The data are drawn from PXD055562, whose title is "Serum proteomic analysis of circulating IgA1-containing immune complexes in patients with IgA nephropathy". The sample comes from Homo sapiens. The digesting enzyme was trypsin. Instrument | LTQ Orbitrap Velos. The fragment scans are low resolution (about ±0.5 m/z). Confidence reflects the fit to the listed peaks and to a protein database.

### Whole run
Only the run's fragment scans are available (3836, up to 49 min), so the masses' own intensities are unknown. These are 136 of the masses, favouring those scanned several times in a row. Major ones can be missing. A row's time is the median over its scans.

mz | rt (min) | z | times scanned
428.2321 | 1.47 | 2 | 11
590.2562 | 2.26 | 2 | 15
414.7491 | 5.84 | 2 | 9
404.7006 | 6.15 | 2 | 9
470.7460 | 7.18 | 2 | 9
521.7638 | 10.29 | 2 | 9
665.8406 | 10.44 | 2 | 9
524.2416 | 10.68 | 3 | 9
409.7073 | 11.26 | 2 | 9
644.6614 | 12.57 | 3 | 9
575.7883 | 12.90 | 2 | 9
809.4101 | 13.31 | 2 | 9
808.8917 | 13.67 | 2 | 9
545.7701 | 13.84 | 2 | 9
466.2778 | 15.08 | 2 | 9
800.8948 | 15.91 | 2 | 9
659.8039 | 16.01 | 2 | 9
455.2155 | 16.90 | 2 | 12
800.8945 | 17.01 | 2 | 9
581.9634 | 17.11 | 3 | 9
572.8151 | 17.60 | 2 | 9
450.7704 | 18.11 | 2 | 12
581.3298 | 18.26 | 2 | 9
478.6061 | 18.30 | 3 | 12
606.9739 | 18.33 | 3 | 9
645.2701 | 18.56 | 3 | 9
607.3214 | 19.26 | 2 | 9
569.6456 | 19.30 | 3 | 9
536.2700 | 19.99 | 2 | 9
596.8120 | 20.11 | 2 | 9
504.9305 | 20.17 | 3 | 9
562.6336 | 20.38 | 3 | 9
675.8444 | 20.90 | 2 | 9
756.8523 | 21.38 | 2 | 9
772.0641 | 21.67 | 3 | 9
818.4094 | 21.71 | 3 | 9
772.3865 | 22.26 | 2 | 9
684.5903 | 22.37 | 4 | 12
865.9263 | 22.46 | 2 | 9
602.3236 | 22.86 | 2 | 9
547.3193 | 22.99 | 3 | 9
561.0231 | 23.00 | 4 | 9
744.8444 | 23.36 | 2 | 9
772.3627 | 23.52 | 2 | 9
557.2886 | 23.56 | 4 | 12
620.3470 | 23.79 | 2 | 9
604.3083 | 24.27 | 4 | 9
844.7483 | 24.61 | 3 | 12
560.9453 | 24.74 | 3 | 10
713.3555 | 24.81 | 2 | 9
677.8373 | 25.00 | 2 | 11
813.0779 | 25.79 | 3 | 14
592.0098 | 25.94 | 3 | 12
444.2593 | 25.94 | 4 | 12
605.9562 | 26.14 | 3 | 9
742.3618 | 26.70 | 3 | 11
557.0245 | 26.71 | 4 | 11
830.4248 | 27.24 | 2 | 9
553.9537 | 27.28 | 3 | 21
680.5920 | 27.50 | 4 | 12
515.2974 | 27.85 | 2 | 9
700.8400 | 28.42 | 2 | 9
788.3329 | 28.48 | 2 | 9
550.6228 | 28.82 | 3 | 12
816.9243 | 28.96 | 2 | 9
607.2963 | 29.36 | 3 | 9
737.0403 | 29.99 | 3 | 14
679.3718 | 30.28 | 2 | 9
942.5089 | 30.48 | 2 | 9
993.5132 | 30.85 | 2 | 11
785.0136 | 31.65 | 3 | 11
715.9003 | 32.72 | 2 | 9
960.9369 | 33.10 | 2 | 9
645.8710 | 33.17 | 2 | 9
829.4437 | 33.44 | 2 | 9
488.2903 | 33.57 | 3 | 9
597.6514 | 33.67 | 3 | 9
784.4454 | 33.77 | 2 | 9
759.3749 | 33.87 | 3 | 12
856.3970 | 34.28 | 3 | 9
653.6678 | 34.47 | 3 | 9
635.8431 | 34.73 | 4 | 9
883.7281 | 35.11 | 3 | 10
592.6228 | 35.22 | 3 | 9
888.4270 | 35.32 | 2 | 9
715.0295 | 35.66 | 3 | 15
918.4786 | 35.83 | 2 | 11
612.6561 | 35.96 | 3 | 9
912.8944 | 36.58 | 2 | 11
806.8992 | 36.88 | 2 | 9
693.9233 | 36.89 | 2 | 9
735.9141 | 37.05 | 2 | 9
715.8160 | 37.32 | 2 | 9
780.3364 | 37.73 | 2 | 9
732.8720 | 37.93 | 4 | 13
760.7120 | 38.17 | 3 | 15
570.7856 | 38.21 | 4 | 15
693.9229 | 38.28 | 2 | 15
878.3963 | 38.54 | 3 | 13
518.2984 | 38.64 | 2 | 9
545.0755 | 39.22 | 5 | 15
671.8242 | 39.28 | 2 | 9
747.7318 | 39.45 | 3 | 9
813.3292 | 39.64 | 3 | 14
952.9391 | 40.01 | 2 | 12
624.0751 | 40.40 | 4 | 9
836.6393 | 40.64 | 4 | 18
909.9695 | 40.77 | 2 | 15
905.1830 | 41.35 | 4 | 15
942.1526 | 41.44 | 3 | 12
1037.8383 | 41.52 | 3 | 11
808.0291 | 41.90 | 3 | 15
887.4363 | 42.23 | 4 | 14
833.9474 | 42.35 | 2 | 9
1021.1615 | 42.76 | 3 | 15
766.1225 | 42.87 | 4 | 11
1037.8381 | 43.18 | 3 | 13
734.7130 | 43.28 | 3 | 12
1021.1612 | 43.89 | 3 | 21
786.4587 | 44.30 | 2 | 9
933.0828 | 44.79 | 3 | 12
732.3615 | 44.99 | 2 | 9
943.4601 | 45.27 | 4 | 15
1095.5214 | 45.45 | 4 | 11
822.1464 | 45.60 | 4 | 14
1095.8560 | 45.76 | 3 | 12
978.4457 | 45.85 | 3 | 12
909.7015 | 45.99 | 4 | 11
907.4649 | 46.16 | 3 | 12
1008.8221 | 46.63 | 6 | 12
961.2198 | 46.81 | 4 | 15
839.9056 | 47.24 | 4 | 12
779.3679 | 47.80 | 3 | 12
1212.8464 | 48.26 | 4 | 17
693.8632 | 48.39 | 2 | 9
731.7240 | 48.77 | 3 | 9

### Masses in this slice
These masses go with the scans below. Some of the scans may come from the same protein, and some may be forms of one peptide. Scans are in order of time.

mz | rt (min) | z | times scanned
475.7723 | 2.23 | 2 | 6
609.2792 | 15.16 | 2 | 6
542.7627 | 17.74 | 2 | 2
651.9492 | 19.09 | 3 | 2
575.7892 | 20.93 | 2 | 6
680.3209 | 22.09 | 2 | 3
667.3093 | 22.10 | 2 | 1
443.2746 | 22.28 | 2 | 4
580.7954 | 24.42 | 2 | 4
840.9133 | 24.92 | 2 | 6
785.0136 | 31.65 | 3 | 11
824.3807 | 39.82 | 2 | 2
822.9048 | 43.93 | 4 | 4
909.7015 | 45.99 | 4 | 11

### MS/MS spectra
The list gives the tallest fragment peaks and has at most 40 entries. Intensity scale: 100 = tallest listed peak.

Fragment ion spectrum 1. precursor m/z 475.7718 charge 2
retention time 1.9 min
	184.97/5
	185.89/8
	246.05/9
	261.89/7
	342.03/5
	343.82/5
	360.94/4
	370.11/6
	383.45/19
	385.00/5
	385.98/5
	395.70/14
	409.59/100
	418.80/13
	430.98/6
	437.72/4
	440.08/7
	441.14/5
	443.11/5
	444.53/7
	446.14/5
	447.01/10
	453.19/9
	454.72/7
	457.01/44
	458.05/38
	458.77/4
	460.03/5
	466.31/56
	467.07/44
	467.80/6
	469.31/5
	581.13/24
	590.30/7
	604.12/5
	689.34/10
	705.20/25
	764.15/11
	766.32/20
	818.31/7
Plausible peptides:
- LAGKPTHIN (confidence 90%)
Protein: Immunoglobulin alpha-2 heavy chain (P0DOX2)
Peaks accounted for:
	184.97/5 = b2
	185.89/8 = ?
	246.05/9 = y2
	261.89/7 = ?
	342.03/5 = ?
	343.82/5 = ?
	360.94/4 = ?
	370.11/6 = b4
	383.45/19 = y7^2+
	385.00/5 = ?
	385.98/5 = ?
	395.70/14 = ?
	409.59/100 = b8^2+
	418.80/13 = ?
	430.98/6 = ?
	437.72/4 = ?
	440.08/7 = ?
	441.14/5 = ?
	443.11/5 = ?
	444.53/7 = ?
	446.14/5 = ?
	447.01/10 = ?
	453.19/9 = ?
	454.72/7 = ?
	457.01/44 = ?
	458.05/38 = ?
	458.77/4 = ?
	460.03/5 = ?
	466.31/56 = prec-H2O^2+
	467.07/44 = ?
	467.80/6 = ?
	469.31/5 = ?
	581.13/24 = y5
	590.30/7 = ?
	604.12/5 = ?
	689.34/10 = ?
	705.20/25 = b7
	764.15/11 = ?
	766.32/20 = y7
	818.31/7 = b8

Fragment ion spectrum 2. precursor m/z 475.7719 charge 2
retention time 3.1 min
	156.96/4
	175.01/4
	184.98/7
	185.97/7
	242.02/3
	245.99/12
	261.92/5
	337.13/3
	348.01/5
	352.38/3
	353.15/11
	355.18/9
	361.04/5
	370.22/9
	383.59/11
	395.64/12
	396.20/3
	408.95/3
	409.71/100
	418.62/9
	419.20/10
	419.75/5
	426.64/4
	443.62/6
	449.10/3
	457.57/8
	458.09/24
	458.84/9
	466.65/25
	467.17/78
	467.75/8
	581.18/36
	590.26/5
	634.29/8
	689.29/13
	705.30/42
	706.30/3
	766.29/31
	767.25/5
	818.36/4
The same precursor as scan 1. Shared peaks include scan 1's b4, b7, b8, b8^2+, y2, y5, y7 and y7^2+.
Plausible peptides:
- LAGKPTHIN (confidence 90%)
Protein: Immunoglobulin alpha-2 heavy chain (P0DOX2)
Peaks accounted for:
	156.96/4 = a2
	175.01/4 = ?
	184.98/7 = b2
	185.97/7 = ?
	242.02/3 = b3
	245.99/12 = y2
	261.92/5 = ?
	337.13/3 = ?
	348.01/5 = ?
	352.38/3 = ?
	353.15/11 = b4-NH3
	355.18/9 = y6^2+
	361.04/5 = ?
	370.22/9 = b4
	383.59/11 = y7^2+
	395.64/12 = ?
	396.20/3 = ?
	408.95/3 = ?
	409.71/100 = b8^2+
	418.62/9 = ?
	419.20/10 = y8^2+
	419.75/5 = ?
	426.64/4 = ?
	443.62/6 = ?
	449.10/3 = b5-H2O
	457.57/8 = ?
	458.09/24 = ?
	458.84/9 = ?
	466.65/25 = prec-H2O^2+
	467.17/78 = ?
	467.75/8 = ?
	581.18/36 = y5
	590.26/5 = ?
	634.29/8 = ?
	689.29/13 = ?
	705.30/42 = b7
	706.30/3 = b7 iso1
	766.29/31 = y7
	767.25/5 = y7 iso1
	818.36/4 = b8

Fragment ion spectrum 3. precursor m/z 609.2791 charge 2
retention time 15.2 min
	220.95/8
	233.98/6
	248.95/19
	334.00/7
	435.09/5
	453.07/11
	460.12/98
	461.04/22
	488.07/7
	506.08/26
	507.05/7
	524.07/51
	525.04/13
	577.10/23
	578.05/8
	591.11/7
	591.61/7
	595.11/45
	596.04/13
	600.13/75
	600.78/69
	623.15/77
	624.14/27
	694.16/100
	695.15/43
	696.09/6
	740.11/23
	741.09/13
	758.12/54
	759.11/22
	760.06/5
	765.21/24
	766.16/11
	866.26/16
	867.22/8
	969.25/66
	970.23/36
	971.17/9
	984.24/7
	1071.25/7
Plausible peptides:
- FTCTAAYPESK (confidence 99%)
Protein: Immunoglobulin heavy constant alpha 1 (IGHA1, P01876)
Peaks accounted for:
	220.95/8 = a2
	233.98/6 = y2
	248.95/19 = b2
	334.00/7 = b3-H2O
	435.09/5 = b4-H2O
	453.07/11 = b4
	460.12/98 = y4
	461.04/22 = y4 iso1
	488.07/7 = ?
	506.08/26 = b5-H2O
	507.05/7 = ?
	524.07/51 = b5
	525.04/13 = b5 iso1
	577.10/23 = b6-H2O
	578.05/8 = b6-H2O iso1
	591.11/7 = ?
	591.61/7 = ?
	595.11/45 = b6
	596.04/13 = b6 iso1
	600.13/75 = prec-H2O^2+
	600.78/69 = ?
	623.15/77 = y5
	624.14/27 = y5 iso1
	694.16/100 = y6
	695.15/43 = y6 iso1
	696.09/6 = ?
	740.11/23 = b7-H2O
	741.09/13 = b7-H2O iso1
	758.12/54 = b7
	759.11/22 = b7 iso1
	760.06/5 = ?
	765.21/24 = y7
	766.16/11 = y7 iso1
	866.26/16 = y8
	867.22/8 = y8 iso1
	969.25/66 = y9
	970.23/36 = y9 iso1
	971.17/9 = ?
	984.24/7 = b9
	1071.25/7 = b10

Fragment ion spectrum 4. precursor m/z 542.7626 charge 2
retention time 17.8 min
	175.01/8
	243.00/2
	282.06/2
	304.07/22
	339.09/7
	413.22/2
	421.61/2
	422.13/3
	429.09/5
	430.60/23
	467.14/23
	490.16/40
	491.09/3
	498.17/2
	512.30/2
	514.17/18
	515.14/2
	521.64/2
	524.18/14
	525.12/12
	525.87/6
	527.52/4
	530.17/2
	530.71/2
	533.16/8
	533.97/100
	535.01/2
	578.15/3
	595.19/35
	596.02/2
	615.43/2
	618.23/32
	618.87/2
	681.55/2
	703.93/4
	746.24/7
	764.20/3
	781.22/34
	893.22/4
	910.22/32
Plausible peptides:
- LHLCGAEGER (confidence 30%)
Protein: Testis-expressed protein 13B (TEX13B, Q9BXU2), if the peptide is right
Peaks accounted for:
	175.01/8 = y1
	243.00/2 = ?
	282.06/2 = ?
	304.07/22 = y2
	339.09/7 = ?
	413.22/2 = ?
	421.61/2 = ?
	422.13/3 = ?
	429.09/5 = ?
	430.60/23 = ?
	467.14/23 = b4
	490.16/40 = y4
	491.09/3 = y4 iso1
	498.17/2 = ?
	512.30/2 = ?
	514.17/18 = ?
	515.14/2 = ?
	521.64/2 = ?
	524.18/14 = b5
	525.12/12 = ?
	525.87/6 = ?
	527.52/4 = ?
	530.17/2 = ?
	530.71/2 = ?
	533.16/8 = ?
	533.97/100 = prec-H2O^2+
	535.01/2 = ?
	578.15/3 = b6-NH3
	595.19/35 = b6
	596.02/2 = b6 iso1
	615.43/2 = ?
	618.23/32 = y6
	618.87/2 = ?
	681.55/2 = ?
	703.93/4 = ?
	746.24/7 = ?
	764.20/3 = b8-NH3
	781.22/34 = b8
	893.22/4 = ?
	910.22/32 = b9

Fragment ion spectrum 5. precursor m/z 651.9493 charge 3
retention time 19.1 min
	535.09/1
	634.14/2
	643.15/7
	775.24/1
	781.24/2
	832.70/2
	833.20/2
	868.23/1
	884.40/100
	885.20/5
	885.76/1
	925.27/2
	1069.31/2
Plausible peptides:
- SVCDDNWGEKEDQVVCK (confidence 90%)
Protein: CD5 antigen-like (CD5L, O43866)
Peaks accounted for:
	535.09/1 = ?
	634.14/2 = b6
	643.15/7 = ?
	775.24/1 = ?
	781.24/2 = ?
	832.70/2 = y14^2+
	833.20/2 = ?
	868.23/1 = ?
	884.40/100 = y15^2+
	885.20/5 = ?
	885.76/1 = ?
	925.27/2 = ?
	1069.31/2 = ?

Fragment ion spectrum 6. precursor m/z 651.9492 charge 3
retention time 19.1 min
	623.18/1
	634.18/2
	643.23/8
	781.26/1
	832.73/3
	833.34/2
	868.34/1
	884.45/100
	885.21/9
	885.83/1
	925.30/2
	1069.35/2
Plausible peptides:
- SVCDDNWGEKEDQVVCK (confidence 60%)
Protein: CD5 antigen-like (CD5L, O43866), if the peptide is right
Peaks accounted for:
	623.18/1 = ?
	634.18/2 = ?
	643.23/8 = ?
	781.26/1 = ?
	832.73/3 = y14^2+
	833.34/2 = ?
	868.34/1 = ?
	884.45/100 = y15^2+
	885.21/9 = ?
	885.83/1 = ?
	925.30/2 = ?
	1069.35/2 = ?

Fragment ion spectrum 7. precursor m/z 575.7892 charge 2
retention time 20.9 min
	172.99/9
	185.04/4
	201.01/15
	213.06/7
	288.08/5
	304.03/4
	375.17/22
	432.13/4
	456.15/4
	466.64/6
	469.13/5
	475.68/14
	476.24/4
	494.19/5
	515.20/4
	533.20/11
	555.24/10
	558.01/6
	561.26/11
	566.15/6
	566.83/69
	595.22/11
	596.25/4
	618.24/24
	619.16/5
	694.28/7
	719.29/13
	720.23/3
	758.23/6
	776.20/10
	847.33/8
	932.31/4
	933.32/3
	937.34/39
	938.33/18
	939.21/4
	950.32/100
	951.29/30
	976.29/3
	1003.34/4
Plausible peptides:
- TVCQTGWSLR (confidence 99%)
Protein: CD5 antigen-like (CD5L, O43866)
Peaks accounted for:
	172.99/9 = a2
	185.04/4 = ?
	201.01/15 = b2
	213.06/7 = ?
	288.08/5 = y2
	304.03/4 = b3
	375.17/22 = y3
	432.13/4 = b4
	456.15/4 = ?
	466.64/6 = y8-H2O^2+
	469.13/5 = ?
	475.68/14 = y8^2+
	476.24/4 = ?
	494.19/5 = ?
	515.20/4 = b5-H2O
	533.20/11 = b5
	555.24/10 = ?
	558.01/6 = ?
	561.26/11 = y4
	566.15/6 = ?
	566.83/69 = prec-H2O^2+
	595.22/11 = ?
	596.25/4 = ?
	618.24/24 = y5
	619.16/5 = y5 iso1
	694.28/7 = ?
	719.29/13 = y6
	720.23/3 = y6 iso1
	758.23/6 = b7-H2O
	776.20/10 = b7
	847.33/8 = y7
	932.31/4 = y8-H2O
	933.32/3 = ?
	937.34/39 = ?
	938.33/18 = ?
	939.21/4 = ?
	950.32/100 = y8
	951.29/30 = y8 iso1
	976.29/3 = b9
	1003.34/4 = ?

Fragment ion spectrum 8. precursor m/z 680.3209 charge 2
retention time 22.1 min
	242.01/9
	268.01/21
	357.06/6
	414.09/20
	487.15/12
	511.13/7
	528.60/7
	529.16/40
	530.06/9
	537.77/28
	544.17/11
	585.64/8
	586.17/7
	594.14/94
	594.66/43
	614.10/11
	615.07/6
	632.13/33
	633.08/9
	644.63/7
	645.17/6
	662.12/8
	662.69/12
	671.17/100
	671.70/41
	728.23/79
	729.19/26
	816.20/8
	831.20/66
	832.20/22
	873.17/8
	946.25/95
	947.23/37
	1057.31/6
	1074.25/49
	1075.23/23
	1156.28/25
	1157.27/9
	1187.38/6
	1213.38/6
Plausible peptides:
- ATLQDCPSGPWGK (confidence 99%)
Protein: CD5 antigen-like (CD5L, O43866)
Peaks accounted for:
	242.01/9 = ?
	268.01/21 = b3-H2O
	357.06/6 = ?
	414.09/20 = b4
	487.15/12 = y4
	511.13/7 = b5-H2O
	528.60/7 = y10-H2O^2+
	529.16/40 = b5
	530.06/9 = b5 iso1
	537.77/28 = y10^2+
	544.17/11 = y5
	585.64/8 = ?
	586.17/7 = ?
	594.14/94 = y11^2+
	594.66/43 = ?
	614.10/11 = b6-H2O
	615.07/6 = ?
	632.13/33 = b6
	633.08/9 = b6 iso1
	644.63/7 = y12^2+
	645.17/6 = ?
	662.12/8 = ?
	662.69/12 = ?
	671.17/100 = prec-H2O^2+
	671.70/41 = ?
	728.23/79 = y7
	729.19/26 = ?
	816.20/8 = b8
	831.20/66 = y8
	832.20/22 = y8 iso1
	873.17/8 = b9
	946.25/95 = y9
	947.23/37 = y9 iso1
	1057.31/6 = y10-NH3
	1074.25/49 = y10
	1075.23/23 = y10 iso1
	1156.28/25 = b11
	1157.27/9 = b11 iso1
	1187.38/6 = y11
	1213.38/6 = b12

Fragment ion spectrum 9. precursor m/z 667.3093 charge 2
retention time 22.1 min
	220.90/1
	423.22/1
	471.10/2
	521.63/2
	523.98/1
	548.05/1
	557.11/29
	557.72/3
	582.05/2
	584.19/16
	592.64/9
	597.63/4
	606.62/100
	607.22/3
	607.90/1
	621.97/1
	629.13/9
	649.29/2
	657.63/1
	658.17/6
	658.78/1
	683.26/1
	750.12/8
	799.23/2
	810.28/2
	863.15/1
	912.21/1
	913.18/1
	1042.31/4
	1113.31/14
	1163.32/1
Plausible peptides:
- AVGDKLPECEAVC (confidence 99%)
Protein: Haptoglobin-related protein (HPR, P00739) (or a close relative)
Peaks accounted for:
	220.90/1 = y2
	423.22/1 = ?
	471.10/2 = b5
	521.63/2 = ?
	523.98/1 = y5
	548.05/1 = ?
	557.11/29 = b11^2+
	557.72/3 = ?
	582.05/2 = y11^2+
	584.19/16 = b6
	592.64/9 = ?
	597.63/4 = b12-H2O^2+
	606.62/100 = b12^2+
	607.22/3 = ?
	607.90/1 = ?
	621.97/1 = ?
	629.13/9 = ?
	649.29/2 = ?
	657.63/1 = ?
	658.17/6 = prec-H2O^2+
	658.78/1 = ?
	683.26/1 = ?
	750.12/8 = y7
	799.23/2 = ?
	810.28/2 = b8
	863.15/1 = ?
	912.21/1 = ?
	913.18/1 = ?
	1042.31/4 = b10
	1113.31/14 = b11
	1163.32/1 = ?

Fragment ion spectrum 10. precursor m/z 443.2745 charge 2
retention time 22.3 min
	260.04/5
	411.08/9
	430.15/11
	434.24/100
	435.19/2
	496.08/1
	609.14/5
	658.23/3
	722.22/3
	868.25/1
Plausible peptides:
- QVDIGLIK (confidence 80%)
Protein: Haptoglobin-related protein (HPR, P00739) (or a close relative), if the peptide is right
Peaks accounted for:
	260.04/5 = y2
	411.08/9 = ?
	430.15/11 = y4
	434.24/100 = prec-H2O^2+
	435.19/2 = ?
	496.08/1 = b5-NH3
	609.14/5 = b6-NH3
	658.23/3 = y6
	722.22/3 = b7-NH3
	868.25/1 = ?

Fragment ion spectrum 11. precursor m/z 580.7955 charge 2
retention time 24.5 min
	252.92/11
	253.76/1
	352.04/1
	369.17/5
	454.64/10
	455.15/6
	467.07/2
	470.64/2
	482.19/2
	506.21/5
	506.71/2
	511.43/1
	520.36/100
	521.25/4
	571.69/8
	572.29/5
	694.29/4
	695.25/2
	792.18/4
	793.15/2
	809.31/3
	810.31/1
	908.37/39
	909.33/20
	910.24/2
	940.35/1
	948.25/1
Plausible peptides:
- LVRPEVDVMC (confidence 99%)
Protein: Albumin (ALB, P02768)
Peaks accounted for:
	252.92/11 = y2
	253.76/1 = ?
	352.04/1 = ?
	369.17/5 = b3
	454.64/10 = b8^2+
	455.15/6 = ?
	467.07/2 = y4
	470.64/2 = ?
	482.19/2 = ?
	506.21/5 = ?
	506.71/2 = ?
	511.43/1 = ?
	520.36/100 = b9^2+
	521.25/4 = ?
	571.69/8 = prec-H2O^2+
	572.29/5 = ?
	694.29/4 = b6
	695.25/2 = b6 iso1
	792.18/4 = y7
	793.15/2 = y7 iso1
	809.31/3 = b7
	810.31/1 = b7 iso1
	908.37/39 = b8
	909.33/20 = b8 iso1
	910.24/2 = ?
	940.35/1 = ?
	948.25/1 = ?

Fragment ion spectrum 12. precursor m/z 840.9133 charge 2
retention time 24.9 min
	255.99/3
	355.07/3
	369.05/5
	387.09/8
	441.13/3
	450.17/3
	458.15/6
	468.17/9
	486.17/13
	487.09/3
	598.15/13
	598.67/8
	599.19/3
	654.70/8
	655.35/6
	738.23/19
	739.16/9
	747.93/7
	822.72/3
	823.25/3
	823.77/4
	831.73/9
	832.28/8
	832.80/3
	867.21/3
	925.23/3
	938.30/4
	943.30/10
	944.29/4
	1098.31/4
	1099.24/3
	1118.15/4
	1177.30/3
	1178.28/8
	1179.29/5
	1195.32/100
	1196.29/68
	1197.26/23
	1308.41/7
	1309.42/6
Plausible peptides:
- VSSVLPGCAEPWNHGK (confidence 99%)
Protein: Immunoglobulin heavy constant alpha 1 (IGHA1, P01876)
Peaks accounted for:
	255.99/3 = b3-H2O
	355.07/3 = b4-H2O
	369.05/5 = ?
	387.09/8 = ?
	441.13/3 = ?
	450.17/3 = ?
	458.15/6 = a5
	468.17/9 = b5-H2O
	486.17/13 = b5
	487.09/3 = b5 iso1
	598.15/13 = y11^2+
	598.67/8 = ?
	599.19/3 = ?
	654.70/8 = y12^2+
	655.35/6 = ?
	738.23/19 = y6
	739.16/9 = y6 iso1
	747.93/7 = y14^2+
	822.72/3 = ?
	823.25/3 = ?
	823.77/4 = ?
	831.73/9 = prec-H2O^2+
	832.28/8 = ?
	832.80/3 = ?
	867.21/3 = y7
	925.23/3 = b10-H2O
	938.30/4 = y8
	943.30/10 = b10
	944.29/4 = b10 iso1
	1098.31/4 = y10
	1099.24/3 = y10 iso1
	1118.15/4 = ?
	1177.30/3 = y11-H2O
	1178.28/8 = y11-NH3
	1179.29/5 = y11-NH3 iso1
	1195.32/100 = y11
	1196.29/68 = y11 iso1
	1197.26/23 = ?
	1308.41/7 = y12
	1309.42/6 = y12 iso1

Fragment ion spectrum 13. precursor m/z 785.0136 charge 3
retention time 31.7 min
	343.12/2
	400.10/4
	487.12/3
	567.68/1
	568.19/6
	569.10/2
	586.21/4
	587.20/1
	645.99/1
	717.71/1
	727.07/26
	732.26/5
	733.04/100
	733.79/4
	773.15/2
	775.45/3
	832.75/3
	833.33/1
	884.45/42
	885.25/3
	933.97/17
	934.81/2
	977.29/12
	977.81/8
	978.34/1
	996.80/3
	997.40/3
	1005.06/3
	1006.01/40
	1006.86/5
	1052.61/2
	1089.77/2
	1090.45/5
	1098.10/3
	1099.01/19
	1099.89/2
Plausible peptides:
- GVWGSVCDDNWGEKEDQVVCK (confidence 99%)
Protein: CD5 antigen-like (CD5L, O43866)
Peaks accounted for:
	343.12/2 = b3
	400.10/4 = b4
	487.12/3 = b5
	567.68/1 = ?
	568.19/6 = ?
	569.10/2 = ?
	586.21/4 = b6
	587.20/1 = b6 iso1
	645.99/1 = ?
	717.71/1 = ?
	727.07/26 = y19-H2O^3+
	732.26/5 = ?
	733.04/100 = y19^3+
	733.79/4 = ?
	773.15/2 = ?
	775.45/3 = y13^2+
	832.75/3 = y14^2+
	833.33/1 = ?
	884.45/42 = y15^2+
	885.25/3 = ?
	933.97/17 = y16^2+
	934.81/2 = ?
	977.29/12 = y17^2+
	977.81/8 = ?
	978.34/1 = ?
	996.80/3 = ?
	997.40/3 = ?
	1005.06/3 = ?
	1006.01/40 = y18^2+
	1006.86/5 = ?
	1052.61/2 = ?
	1089.77/2 = ?
	1090.45/5 = ?
	1098.10/3 = ?
	1099.01/19 = y19^2+
	1099.89/2 = ?

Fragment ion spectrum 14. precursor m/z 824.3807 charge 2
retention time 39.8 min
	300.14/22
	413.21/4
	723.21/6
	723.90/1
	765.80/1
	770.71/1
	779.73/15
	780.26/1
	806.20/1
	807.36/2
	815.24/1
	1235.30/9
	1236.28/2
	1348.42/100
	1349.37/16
Plausible peptides:
- GDTFSCMVGHEALPLA (confidence 90%)
Protein: Immunoglobulin heavy constant alpha 1 (IGHA1, P01876)
Peaks accounted for:
	300.14/22 = y3
	413.21/4 = y4
	723.21/6 = b14^2+
	723.90/1 = ?
	765.80/1 = ?
	770.71/1 = ?
	779.73/15 = b15^2+
	780.26/1 = ?
	806.20/1 = ?
	807.36/2 = y8
	815.24/1 = ?
	1235.30/9 = b12
	1236.28/2 = b12 iso1
	1348.42/100 = b13
	1349.37/16 = b13 iso1

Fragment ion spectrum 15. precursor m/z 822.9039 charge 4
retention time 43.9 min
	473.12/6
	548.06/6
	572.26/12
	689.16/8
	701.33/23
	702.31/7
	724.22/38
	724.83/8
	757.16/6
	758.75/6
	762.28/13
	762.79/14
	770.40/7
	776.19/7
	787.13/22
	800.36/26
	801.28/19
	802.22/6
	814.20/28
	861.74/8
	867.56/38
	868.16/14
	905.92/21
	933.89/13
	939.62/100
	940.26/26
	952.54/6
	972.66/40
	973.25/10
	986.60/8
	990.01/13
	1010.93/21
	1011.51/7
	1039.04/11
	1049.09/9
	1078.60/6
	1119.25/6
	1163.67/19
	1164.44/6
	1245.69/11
Plausible peptides:
- SGNDVTDISDDRFPKPPEIANGYVEHLFR (confidence 99%)
Protein: Haptoglobin-related protein (HPR, P00739)
Peaks accounted for:
	473.12/6 = b5
	548.06/6 = y14^3+
	572.26/12 = y4
	689.16/8 = b7
	701.33/23 = y5
	702.31/7 = y5 iso1
	724.22/38 = y18^3+ or y12^2+
	724.83/8 = ?
	757.16/6 = ?
	758.75/6 = ?
	762.28/13 = ?
	762.79/14 = y19^3+
	770.40/7 = ?
	776.19/7 = b22^3+
	787.13/22 = ?
	800.36/26 = y6
	801.28/19 = ?
	802.22/6 = ?
	814.20/28 = ?
	861.74/8 = ?
	867.56/38 = y22^3+
	868.16/14 = ?
	905.92/21 = y23^3+
	933.89/13 = y16^2+
	939.62/100 = y24^3+
	940.26/26 = ?
	952.54/6 = ?
	972.66/40 = y25^3+
	973.25/10 = ?
	986.60/8 = ?
	990.01/13 = b27^3+
	1010.93/21 = y26^3+
	1011.51/7 = ?
	1039.04/11 = b28^3+
	1049.09/9 = y27^3+
	1078.60/6 = ?
	1119.25/6 = b11
	1163.67/19 = b22^2+
	1164.44/6 = ?
	1245.69/11 = ?

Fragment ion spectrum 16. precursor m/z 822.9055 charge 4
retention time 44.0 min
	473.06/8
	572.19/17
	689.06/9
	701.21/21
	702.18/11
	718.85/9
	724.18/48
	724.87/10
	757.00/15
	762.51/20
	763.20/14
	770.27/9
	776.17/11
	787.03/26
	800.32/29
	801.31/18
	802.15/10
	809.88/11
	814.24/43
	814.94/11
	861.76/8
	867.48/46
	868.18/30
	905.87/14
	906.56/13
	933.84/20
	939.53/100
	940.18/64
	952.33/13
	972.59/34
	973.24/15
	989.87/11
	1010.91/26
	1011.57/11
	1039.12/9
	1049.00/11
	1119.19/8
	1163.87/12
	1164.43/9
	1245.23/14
The same precursor as scan 15 and at about the same time. Shared peaks include scan 15's y16^2+, y19^3+, y22^3+, y23^3+, y24^3+, y25^3+, y26^3+ and y27^3+.
Plausible peptides:
- SGNDVTDISDDRFPKPPEIANGYVEHLFR (confidence 99%)
Protein: Haptoglobin-related protein (HPR, P00739)
Peaks accounted for:
	473.06/8 = b5
	572.19/17 = y4
	689.06/9 = b7
	701.21/21 = y5
	702.18/11 = y5 iso1
	718.85/9 = ?
	724.18/48 = y18^3+ or y12^2+
	724.87/10 = ?
	757.00/15 = ?
	762.51/20 = y19^3+
	763.20/14 = ?
	770.27/9 = ?
	776.17/11 = b22^3+
	787.03/26 = ?
	800.32/29 = y6
	801.31/18 = y6 iso1
	802.15/10 = ?
	809.88/11 = ?
	814.24/43 = ?
	814.94/11 = ?
	861.76/8 = ?
	867.48/46 = y22^3+
	868.18/30 = ?
	905.87/14 = y23^3+
	906.56/13 = b25^3+
	933.84/20 = y16^2+
	939.53/100 = y24^3+
	940.18/64 = ?
	952.33/13 = b26^3+
	972.59/34 = y25^3+
	973.24/15 = ?
	989.87/11 = b27^3+
	1010.91/26 = y26^3+
	1011.57/11 = ?
	1039.12/9 = ?
	1049.00/11 = y27^3+
	1119.19/8 = b11
	1163.87/12 = b22^2+
	1164.43/9 = ?
	1245.23/14 = b23^2+

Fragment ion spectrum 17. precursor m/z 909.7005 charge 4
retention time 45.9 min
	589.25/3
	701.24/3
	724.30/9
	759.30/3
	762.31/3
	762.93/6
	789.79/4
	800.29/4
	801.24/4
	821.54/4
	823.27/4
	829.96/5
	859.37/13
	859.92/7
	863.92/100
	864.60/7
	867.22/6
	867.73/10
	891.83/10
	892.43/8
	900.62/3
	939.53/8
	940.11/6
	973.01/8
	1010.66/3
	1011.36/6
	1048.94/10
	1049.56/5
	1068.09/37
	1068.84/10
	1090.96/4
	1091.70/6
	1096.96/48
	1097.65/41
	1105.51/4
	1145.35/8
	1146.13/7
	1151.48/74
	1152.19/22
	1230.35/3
Compared with scan 16, this peptide measures about 347.18 Da heavier. Recurring here: that scan's y5, y22^3+ and y27^3+. Shifted by that mass, divided by the ion's charge: that scan's b22^3+ to 891.83 (b25^3+ here).
Plausible peptides:
- ALYSGNDVTDISDDRFPKPPEIANGYVEHLFR (confidence 75%)
Protein: Haptoglobin-related protein (HPR, P00739), if the peptide is right
Peaks accounted for:
	589.25/3 = b6-NH3
	701.24/3 = y5
	724.30/9 = y18^3+ or y12^2+
	759.30/3 = ?
	762.31/3 = ?
	762.93/6 = ?
	789.79/4 = ?
	800.29/4 = ?
	801.24/4 = ?
	821.54/4 = y14^2+
	823.27/4 = ?
	829.96/5 = ?
	859.37/13 = ?
	859.92/7 = ?
	863.92/100 = ?
	864.60/7 = ?
	867.22/6 = ?
	867.73/10 = y22^3+
	891.83/10 = b25^3+
	892.43/8 = ?
	900.62/3 = ?
	939.53/8 = ?
	940.11/6 = ?
	973.01/8 = ?
	1010.66/3 = ?
	1011.36/6 = ?
	1048.94/10 = y27^3+
	1049.56/5 = ?
	1068.09/37 = y28^3+ or b29^3+
	1068.84/10 = ?
	1090.96/4 = ?
	1091.70/6 = ?
	1096.96/48 = y29^3+
	1097.65/41 = ?
	1105.51/4 = ?
	1145.35/8 = ?
	1146.13/7 = ?
	1151.48/74 = y30^3+
	1152.19/22 = ?
	1230.35/3 = ?

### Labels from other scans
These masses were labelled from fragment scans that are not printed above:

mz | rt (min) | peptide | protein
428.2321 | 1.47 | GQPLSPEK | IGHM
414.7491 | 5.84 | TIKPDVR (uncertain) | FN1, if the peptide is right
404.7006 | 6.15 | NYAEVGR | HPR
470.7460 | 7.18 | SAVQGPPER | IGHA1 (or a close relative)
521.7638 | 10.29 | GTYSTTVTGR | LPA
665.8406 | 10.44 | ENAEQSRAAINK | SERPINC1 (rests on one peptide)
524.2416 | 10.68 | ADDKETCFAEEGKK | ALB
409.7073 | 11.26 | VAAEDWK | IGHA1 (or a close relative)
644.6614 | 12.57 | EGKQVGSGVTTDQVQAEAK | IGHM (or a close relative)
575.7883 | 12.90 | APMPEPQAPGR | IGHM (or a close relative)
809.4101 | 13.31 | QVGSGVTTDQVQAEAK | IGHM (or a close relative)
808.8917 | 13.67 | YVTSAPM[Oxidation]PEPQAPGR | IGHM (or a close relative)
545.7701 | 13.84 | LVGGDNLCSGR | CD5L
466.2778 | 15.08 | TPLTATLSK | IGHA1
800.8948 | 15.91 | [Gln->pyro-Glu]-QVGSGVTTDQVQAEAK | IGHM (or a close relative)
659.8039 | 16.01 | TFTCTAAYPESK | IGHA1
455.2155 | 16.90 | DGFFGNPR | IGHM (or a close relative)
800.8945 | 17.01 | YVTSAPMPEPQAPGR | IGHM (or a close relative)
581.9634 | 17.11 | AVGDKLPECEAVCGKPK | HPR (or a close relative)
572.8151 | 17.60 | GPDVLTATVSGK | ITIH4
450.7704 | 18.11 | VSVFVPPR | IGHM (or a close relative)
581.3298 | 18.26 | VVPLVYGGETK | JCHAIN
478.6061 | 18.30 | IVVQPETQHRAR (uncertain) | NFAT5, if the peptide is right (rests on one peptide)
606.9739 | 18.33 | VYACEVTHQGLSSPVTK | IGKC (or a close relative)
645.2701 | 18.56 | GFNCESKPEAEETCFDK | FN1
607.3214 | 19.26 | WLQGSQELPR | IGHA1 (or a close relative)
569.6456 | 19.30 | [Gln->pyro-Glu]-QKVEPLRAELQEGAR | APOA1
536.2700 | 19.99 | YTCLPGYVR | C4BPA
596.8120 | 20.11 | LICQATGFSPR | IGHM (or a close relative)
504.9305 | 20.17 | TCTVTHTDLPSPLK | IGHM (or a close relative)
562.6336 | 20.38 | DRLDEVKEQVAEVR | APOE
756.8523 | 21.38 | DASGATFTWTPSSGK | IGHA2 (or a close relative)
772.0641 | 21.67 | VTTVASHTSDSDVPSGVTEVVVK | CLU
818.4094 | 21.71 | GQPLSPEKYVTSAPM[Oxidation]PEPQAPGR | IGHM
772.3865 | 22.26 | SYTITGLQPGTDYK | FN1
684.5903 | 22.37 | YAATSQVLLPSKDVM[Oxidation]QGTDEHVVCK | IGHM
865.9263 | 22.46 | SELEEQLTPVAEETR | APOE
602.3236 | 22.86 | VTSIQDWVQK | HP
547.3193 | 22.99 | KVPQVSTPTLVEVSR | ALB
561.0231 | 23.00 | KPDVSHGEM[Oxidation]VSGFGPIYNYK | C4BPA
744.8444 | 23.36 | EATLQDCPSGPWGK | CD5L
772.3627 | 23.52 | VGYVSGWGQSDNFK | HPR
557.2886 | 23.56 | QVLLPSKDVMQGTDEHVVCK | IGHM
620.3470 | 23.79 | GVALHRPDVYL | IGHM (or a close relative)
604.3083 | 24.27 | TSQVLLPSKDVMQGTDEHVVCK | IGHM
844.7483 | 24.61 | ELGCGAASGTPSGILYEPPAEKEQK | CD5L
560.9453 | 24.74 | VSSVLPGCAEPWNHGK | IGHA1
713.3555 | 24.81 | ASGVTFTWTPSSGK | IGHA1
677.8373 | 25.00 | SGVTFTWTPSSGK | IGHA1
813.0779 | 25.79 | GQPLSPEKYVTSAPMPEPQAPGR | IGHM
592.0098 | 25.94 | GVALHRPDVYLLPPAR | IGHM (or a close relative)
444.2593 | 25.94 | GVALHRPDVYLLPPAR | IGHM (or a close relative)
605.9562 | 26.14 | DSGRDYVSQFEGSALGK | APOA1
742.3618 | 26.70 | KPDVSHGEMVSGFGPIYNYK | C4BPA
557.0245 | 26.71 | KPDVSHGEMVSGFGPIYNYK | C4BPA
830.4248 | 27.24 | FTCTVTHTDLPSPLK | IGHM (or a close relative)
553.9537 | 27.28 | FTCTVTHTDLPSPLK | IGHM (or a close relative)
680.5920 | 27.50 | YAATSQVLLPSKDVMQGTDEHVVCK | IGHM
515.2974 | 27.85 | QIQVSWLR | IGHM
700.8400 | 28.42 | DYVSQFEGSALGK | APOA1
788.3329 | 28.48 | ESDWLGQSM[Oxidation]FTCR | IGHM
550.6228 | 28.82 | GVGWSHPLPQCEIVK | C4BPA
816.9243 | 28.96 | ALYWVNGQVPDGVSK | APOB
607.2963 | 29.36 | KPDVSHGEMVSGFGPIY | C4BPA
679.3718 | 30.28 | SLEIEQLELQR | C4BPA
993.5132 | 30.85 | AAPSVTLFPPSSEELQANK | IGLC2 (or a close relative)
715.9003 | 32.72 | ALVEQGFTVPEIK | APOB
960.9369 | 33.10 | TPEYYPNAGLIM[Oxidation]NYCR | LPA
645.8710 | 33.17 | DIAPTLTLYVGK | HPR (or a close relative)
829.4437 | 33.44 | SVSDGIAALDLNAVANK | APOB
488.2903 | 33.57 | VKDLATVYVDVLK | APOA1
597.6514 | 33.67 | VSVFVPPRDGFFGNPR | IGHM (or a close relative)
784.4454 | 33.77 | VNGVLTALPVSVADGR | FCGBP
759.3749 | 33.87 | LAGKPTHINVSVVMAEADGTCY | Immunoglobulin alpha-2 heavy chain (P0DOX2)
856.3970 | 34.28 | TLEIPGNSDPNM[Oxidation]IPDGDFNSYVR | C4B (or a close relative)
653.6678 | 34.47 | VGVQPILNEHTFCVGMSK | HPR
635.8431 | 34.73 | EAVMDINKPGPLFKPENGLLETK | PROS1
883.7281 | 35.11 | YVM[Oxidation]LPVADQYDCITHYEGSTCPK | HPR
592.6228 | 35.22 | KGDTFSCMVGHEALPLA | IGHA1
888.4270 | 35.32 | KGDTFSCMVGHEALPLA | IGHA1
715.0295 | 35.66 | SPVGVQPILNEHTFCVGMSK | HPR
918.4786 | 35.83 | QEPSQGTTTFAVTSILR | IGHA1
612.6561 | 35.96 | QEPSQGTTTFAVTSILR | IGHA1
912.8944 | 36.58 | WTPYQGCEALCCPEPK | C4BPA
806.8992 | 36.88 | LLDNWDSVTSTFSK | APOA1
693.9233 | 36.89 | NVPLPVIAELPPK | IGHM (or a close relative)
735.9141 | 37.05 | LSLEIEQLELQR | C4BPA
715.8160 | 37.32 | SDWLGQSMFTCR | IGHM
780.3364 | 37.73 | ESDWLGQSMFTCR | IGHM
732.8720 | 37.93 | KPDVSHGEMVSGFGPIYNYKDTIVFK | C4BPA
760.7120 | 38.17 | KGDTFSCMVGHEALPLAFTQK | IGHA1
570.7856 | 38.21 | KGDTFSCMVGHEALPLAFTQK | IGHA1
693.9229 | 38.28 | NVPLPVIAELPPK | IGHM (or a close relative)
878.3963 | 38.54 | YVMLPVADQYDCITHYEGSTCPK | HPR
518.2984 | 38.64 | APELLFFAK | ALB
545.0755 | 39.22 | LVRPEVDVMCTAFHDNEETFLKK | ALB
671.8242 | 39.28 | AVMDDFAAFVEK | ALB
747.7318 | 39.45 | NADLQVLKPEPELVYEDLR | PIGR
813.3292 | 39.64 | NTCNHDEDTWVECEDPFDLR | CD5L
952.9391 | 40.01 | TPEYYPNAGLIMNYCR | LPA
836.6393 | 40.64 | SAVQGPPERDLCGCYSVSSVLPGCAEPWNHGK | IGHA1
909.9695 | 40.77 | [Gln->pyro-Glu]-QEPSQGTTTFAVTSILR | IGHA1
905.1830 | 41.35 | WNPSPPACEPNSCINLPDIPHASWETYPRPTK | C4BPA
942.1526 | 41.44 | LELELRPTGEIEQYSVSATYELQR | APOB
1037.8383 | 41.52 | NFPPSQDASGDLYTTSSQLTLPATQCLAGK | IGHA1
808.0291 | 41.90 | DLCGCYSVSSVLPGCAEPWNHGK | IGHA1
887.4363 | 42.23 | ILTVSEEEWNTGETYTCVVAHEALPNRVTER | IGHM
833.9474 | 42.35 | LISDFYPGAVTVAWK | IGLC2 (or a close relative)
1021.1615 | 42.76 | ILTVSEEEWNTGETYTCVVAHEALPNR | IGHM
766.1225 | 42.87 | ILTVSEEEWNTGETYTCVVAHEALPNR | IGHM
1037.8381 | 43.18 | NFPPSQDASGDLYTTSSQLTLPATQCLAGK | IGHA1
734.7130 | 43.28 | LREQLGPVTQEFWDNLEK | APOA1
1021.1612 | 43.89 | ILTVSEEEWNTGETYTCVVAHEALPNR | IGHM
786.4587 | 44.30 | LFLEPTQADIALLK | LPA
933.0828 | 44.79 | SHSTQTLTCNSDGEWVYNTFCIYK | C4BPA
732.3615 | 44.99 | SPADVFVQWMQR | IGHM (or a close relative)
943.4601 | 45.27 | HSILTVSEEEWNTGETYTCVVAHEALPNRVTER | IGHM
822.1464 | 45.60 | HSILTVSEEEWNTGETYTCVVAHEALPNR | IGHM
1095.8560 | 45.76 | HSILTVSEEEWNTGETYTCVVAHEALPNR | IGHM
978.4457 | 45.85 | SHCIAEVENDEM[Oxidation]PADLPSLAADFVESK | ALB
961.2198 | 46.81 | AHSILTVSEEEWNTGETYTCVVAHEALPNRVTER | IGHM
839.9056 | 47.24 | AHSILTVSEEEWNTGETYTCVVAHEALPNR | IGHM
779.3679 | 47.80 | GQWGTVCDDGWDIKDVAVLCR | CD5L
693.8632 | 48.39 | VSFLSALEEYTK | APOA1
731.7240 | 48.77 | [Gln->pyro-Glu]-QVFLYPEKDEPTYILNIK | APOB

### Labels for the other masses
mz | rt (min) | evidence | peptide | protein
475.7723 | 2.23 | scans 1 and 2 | LAGKPTHIN | Immunoglobulin alpha-2 heavy chain (P0DOX2)
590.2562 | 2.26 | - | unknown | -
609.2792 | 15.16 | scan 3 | FTCTAAYPESK | IGHA1
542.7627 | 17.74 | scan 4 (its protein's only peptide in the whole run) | LHLCGAEGER (only a guess) | TEX13B, if the peptide is right (rests on one peptide)
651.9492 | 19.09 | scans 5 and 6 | SVCDDNWGEKEDQVVCK | CD5L
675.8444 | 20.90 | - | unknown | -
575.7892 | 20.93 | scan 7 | TVCQTGWSLR | CD5L
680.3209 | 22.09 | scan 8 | ATLQDCPSGPWGK | CD5L
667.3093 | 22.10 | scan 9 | AVGDKLPECEAVC | HPR (or a close relative)
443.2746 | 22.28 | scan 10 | QVDIGLIK (uncertain) | HPR (or a close relative), if the peptide is right
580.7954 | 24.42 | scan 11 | LVRPEVDVMC | ALB
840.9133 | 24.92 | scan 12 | VSSVLPGCAEPWNHGK | IGHA1
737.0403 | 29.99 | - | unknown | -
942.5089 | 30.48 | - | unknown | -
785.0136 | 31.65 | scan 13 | GVWGSVCDDNWGEKEDQVVCK | CD5L
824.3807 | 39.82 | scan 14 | GDTFSCMVGHEALPLA | IGHA1
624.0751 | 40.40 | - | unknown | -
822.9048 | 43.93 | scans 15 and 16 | SGNDVTDISDDRFPKPPEIANGYVEHLFR | HPR
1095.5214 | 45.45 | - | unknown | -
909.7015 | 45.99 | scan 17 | ALYSGNDVTDISDDRFPKPPEIANGYVEHLFR (uncertain) | HPR, if the peptide is right
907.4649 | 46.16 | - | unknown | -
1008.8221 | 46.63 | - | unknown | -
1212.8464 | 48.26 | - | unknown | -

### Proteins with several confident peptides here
- Scans 3, 12 and 14: 3 peptides of Immunoglobulin heavy constant alpha 1 (IGHA1, P01876). These scans cover residues 185-200, 202-212 and 308-323 of its 398 residues.
- Scans 5, 7, 8 and 13: 4 peptides of CD5 antigen-like (CD5L, O43866). These scans cover residues 161-170, 213-225 and 263-283 of its 347 residues. Scan 6 may belong here too.
- Scans 9, 15 and 16: 2 peptides of Haptoglobin-related protein (HPR, P00739). These scans cover residues 22-50 and 79-91 of its 348 residues. 1 of the peptides could also come from a close relative. Scans 10 and 17 may belong here too.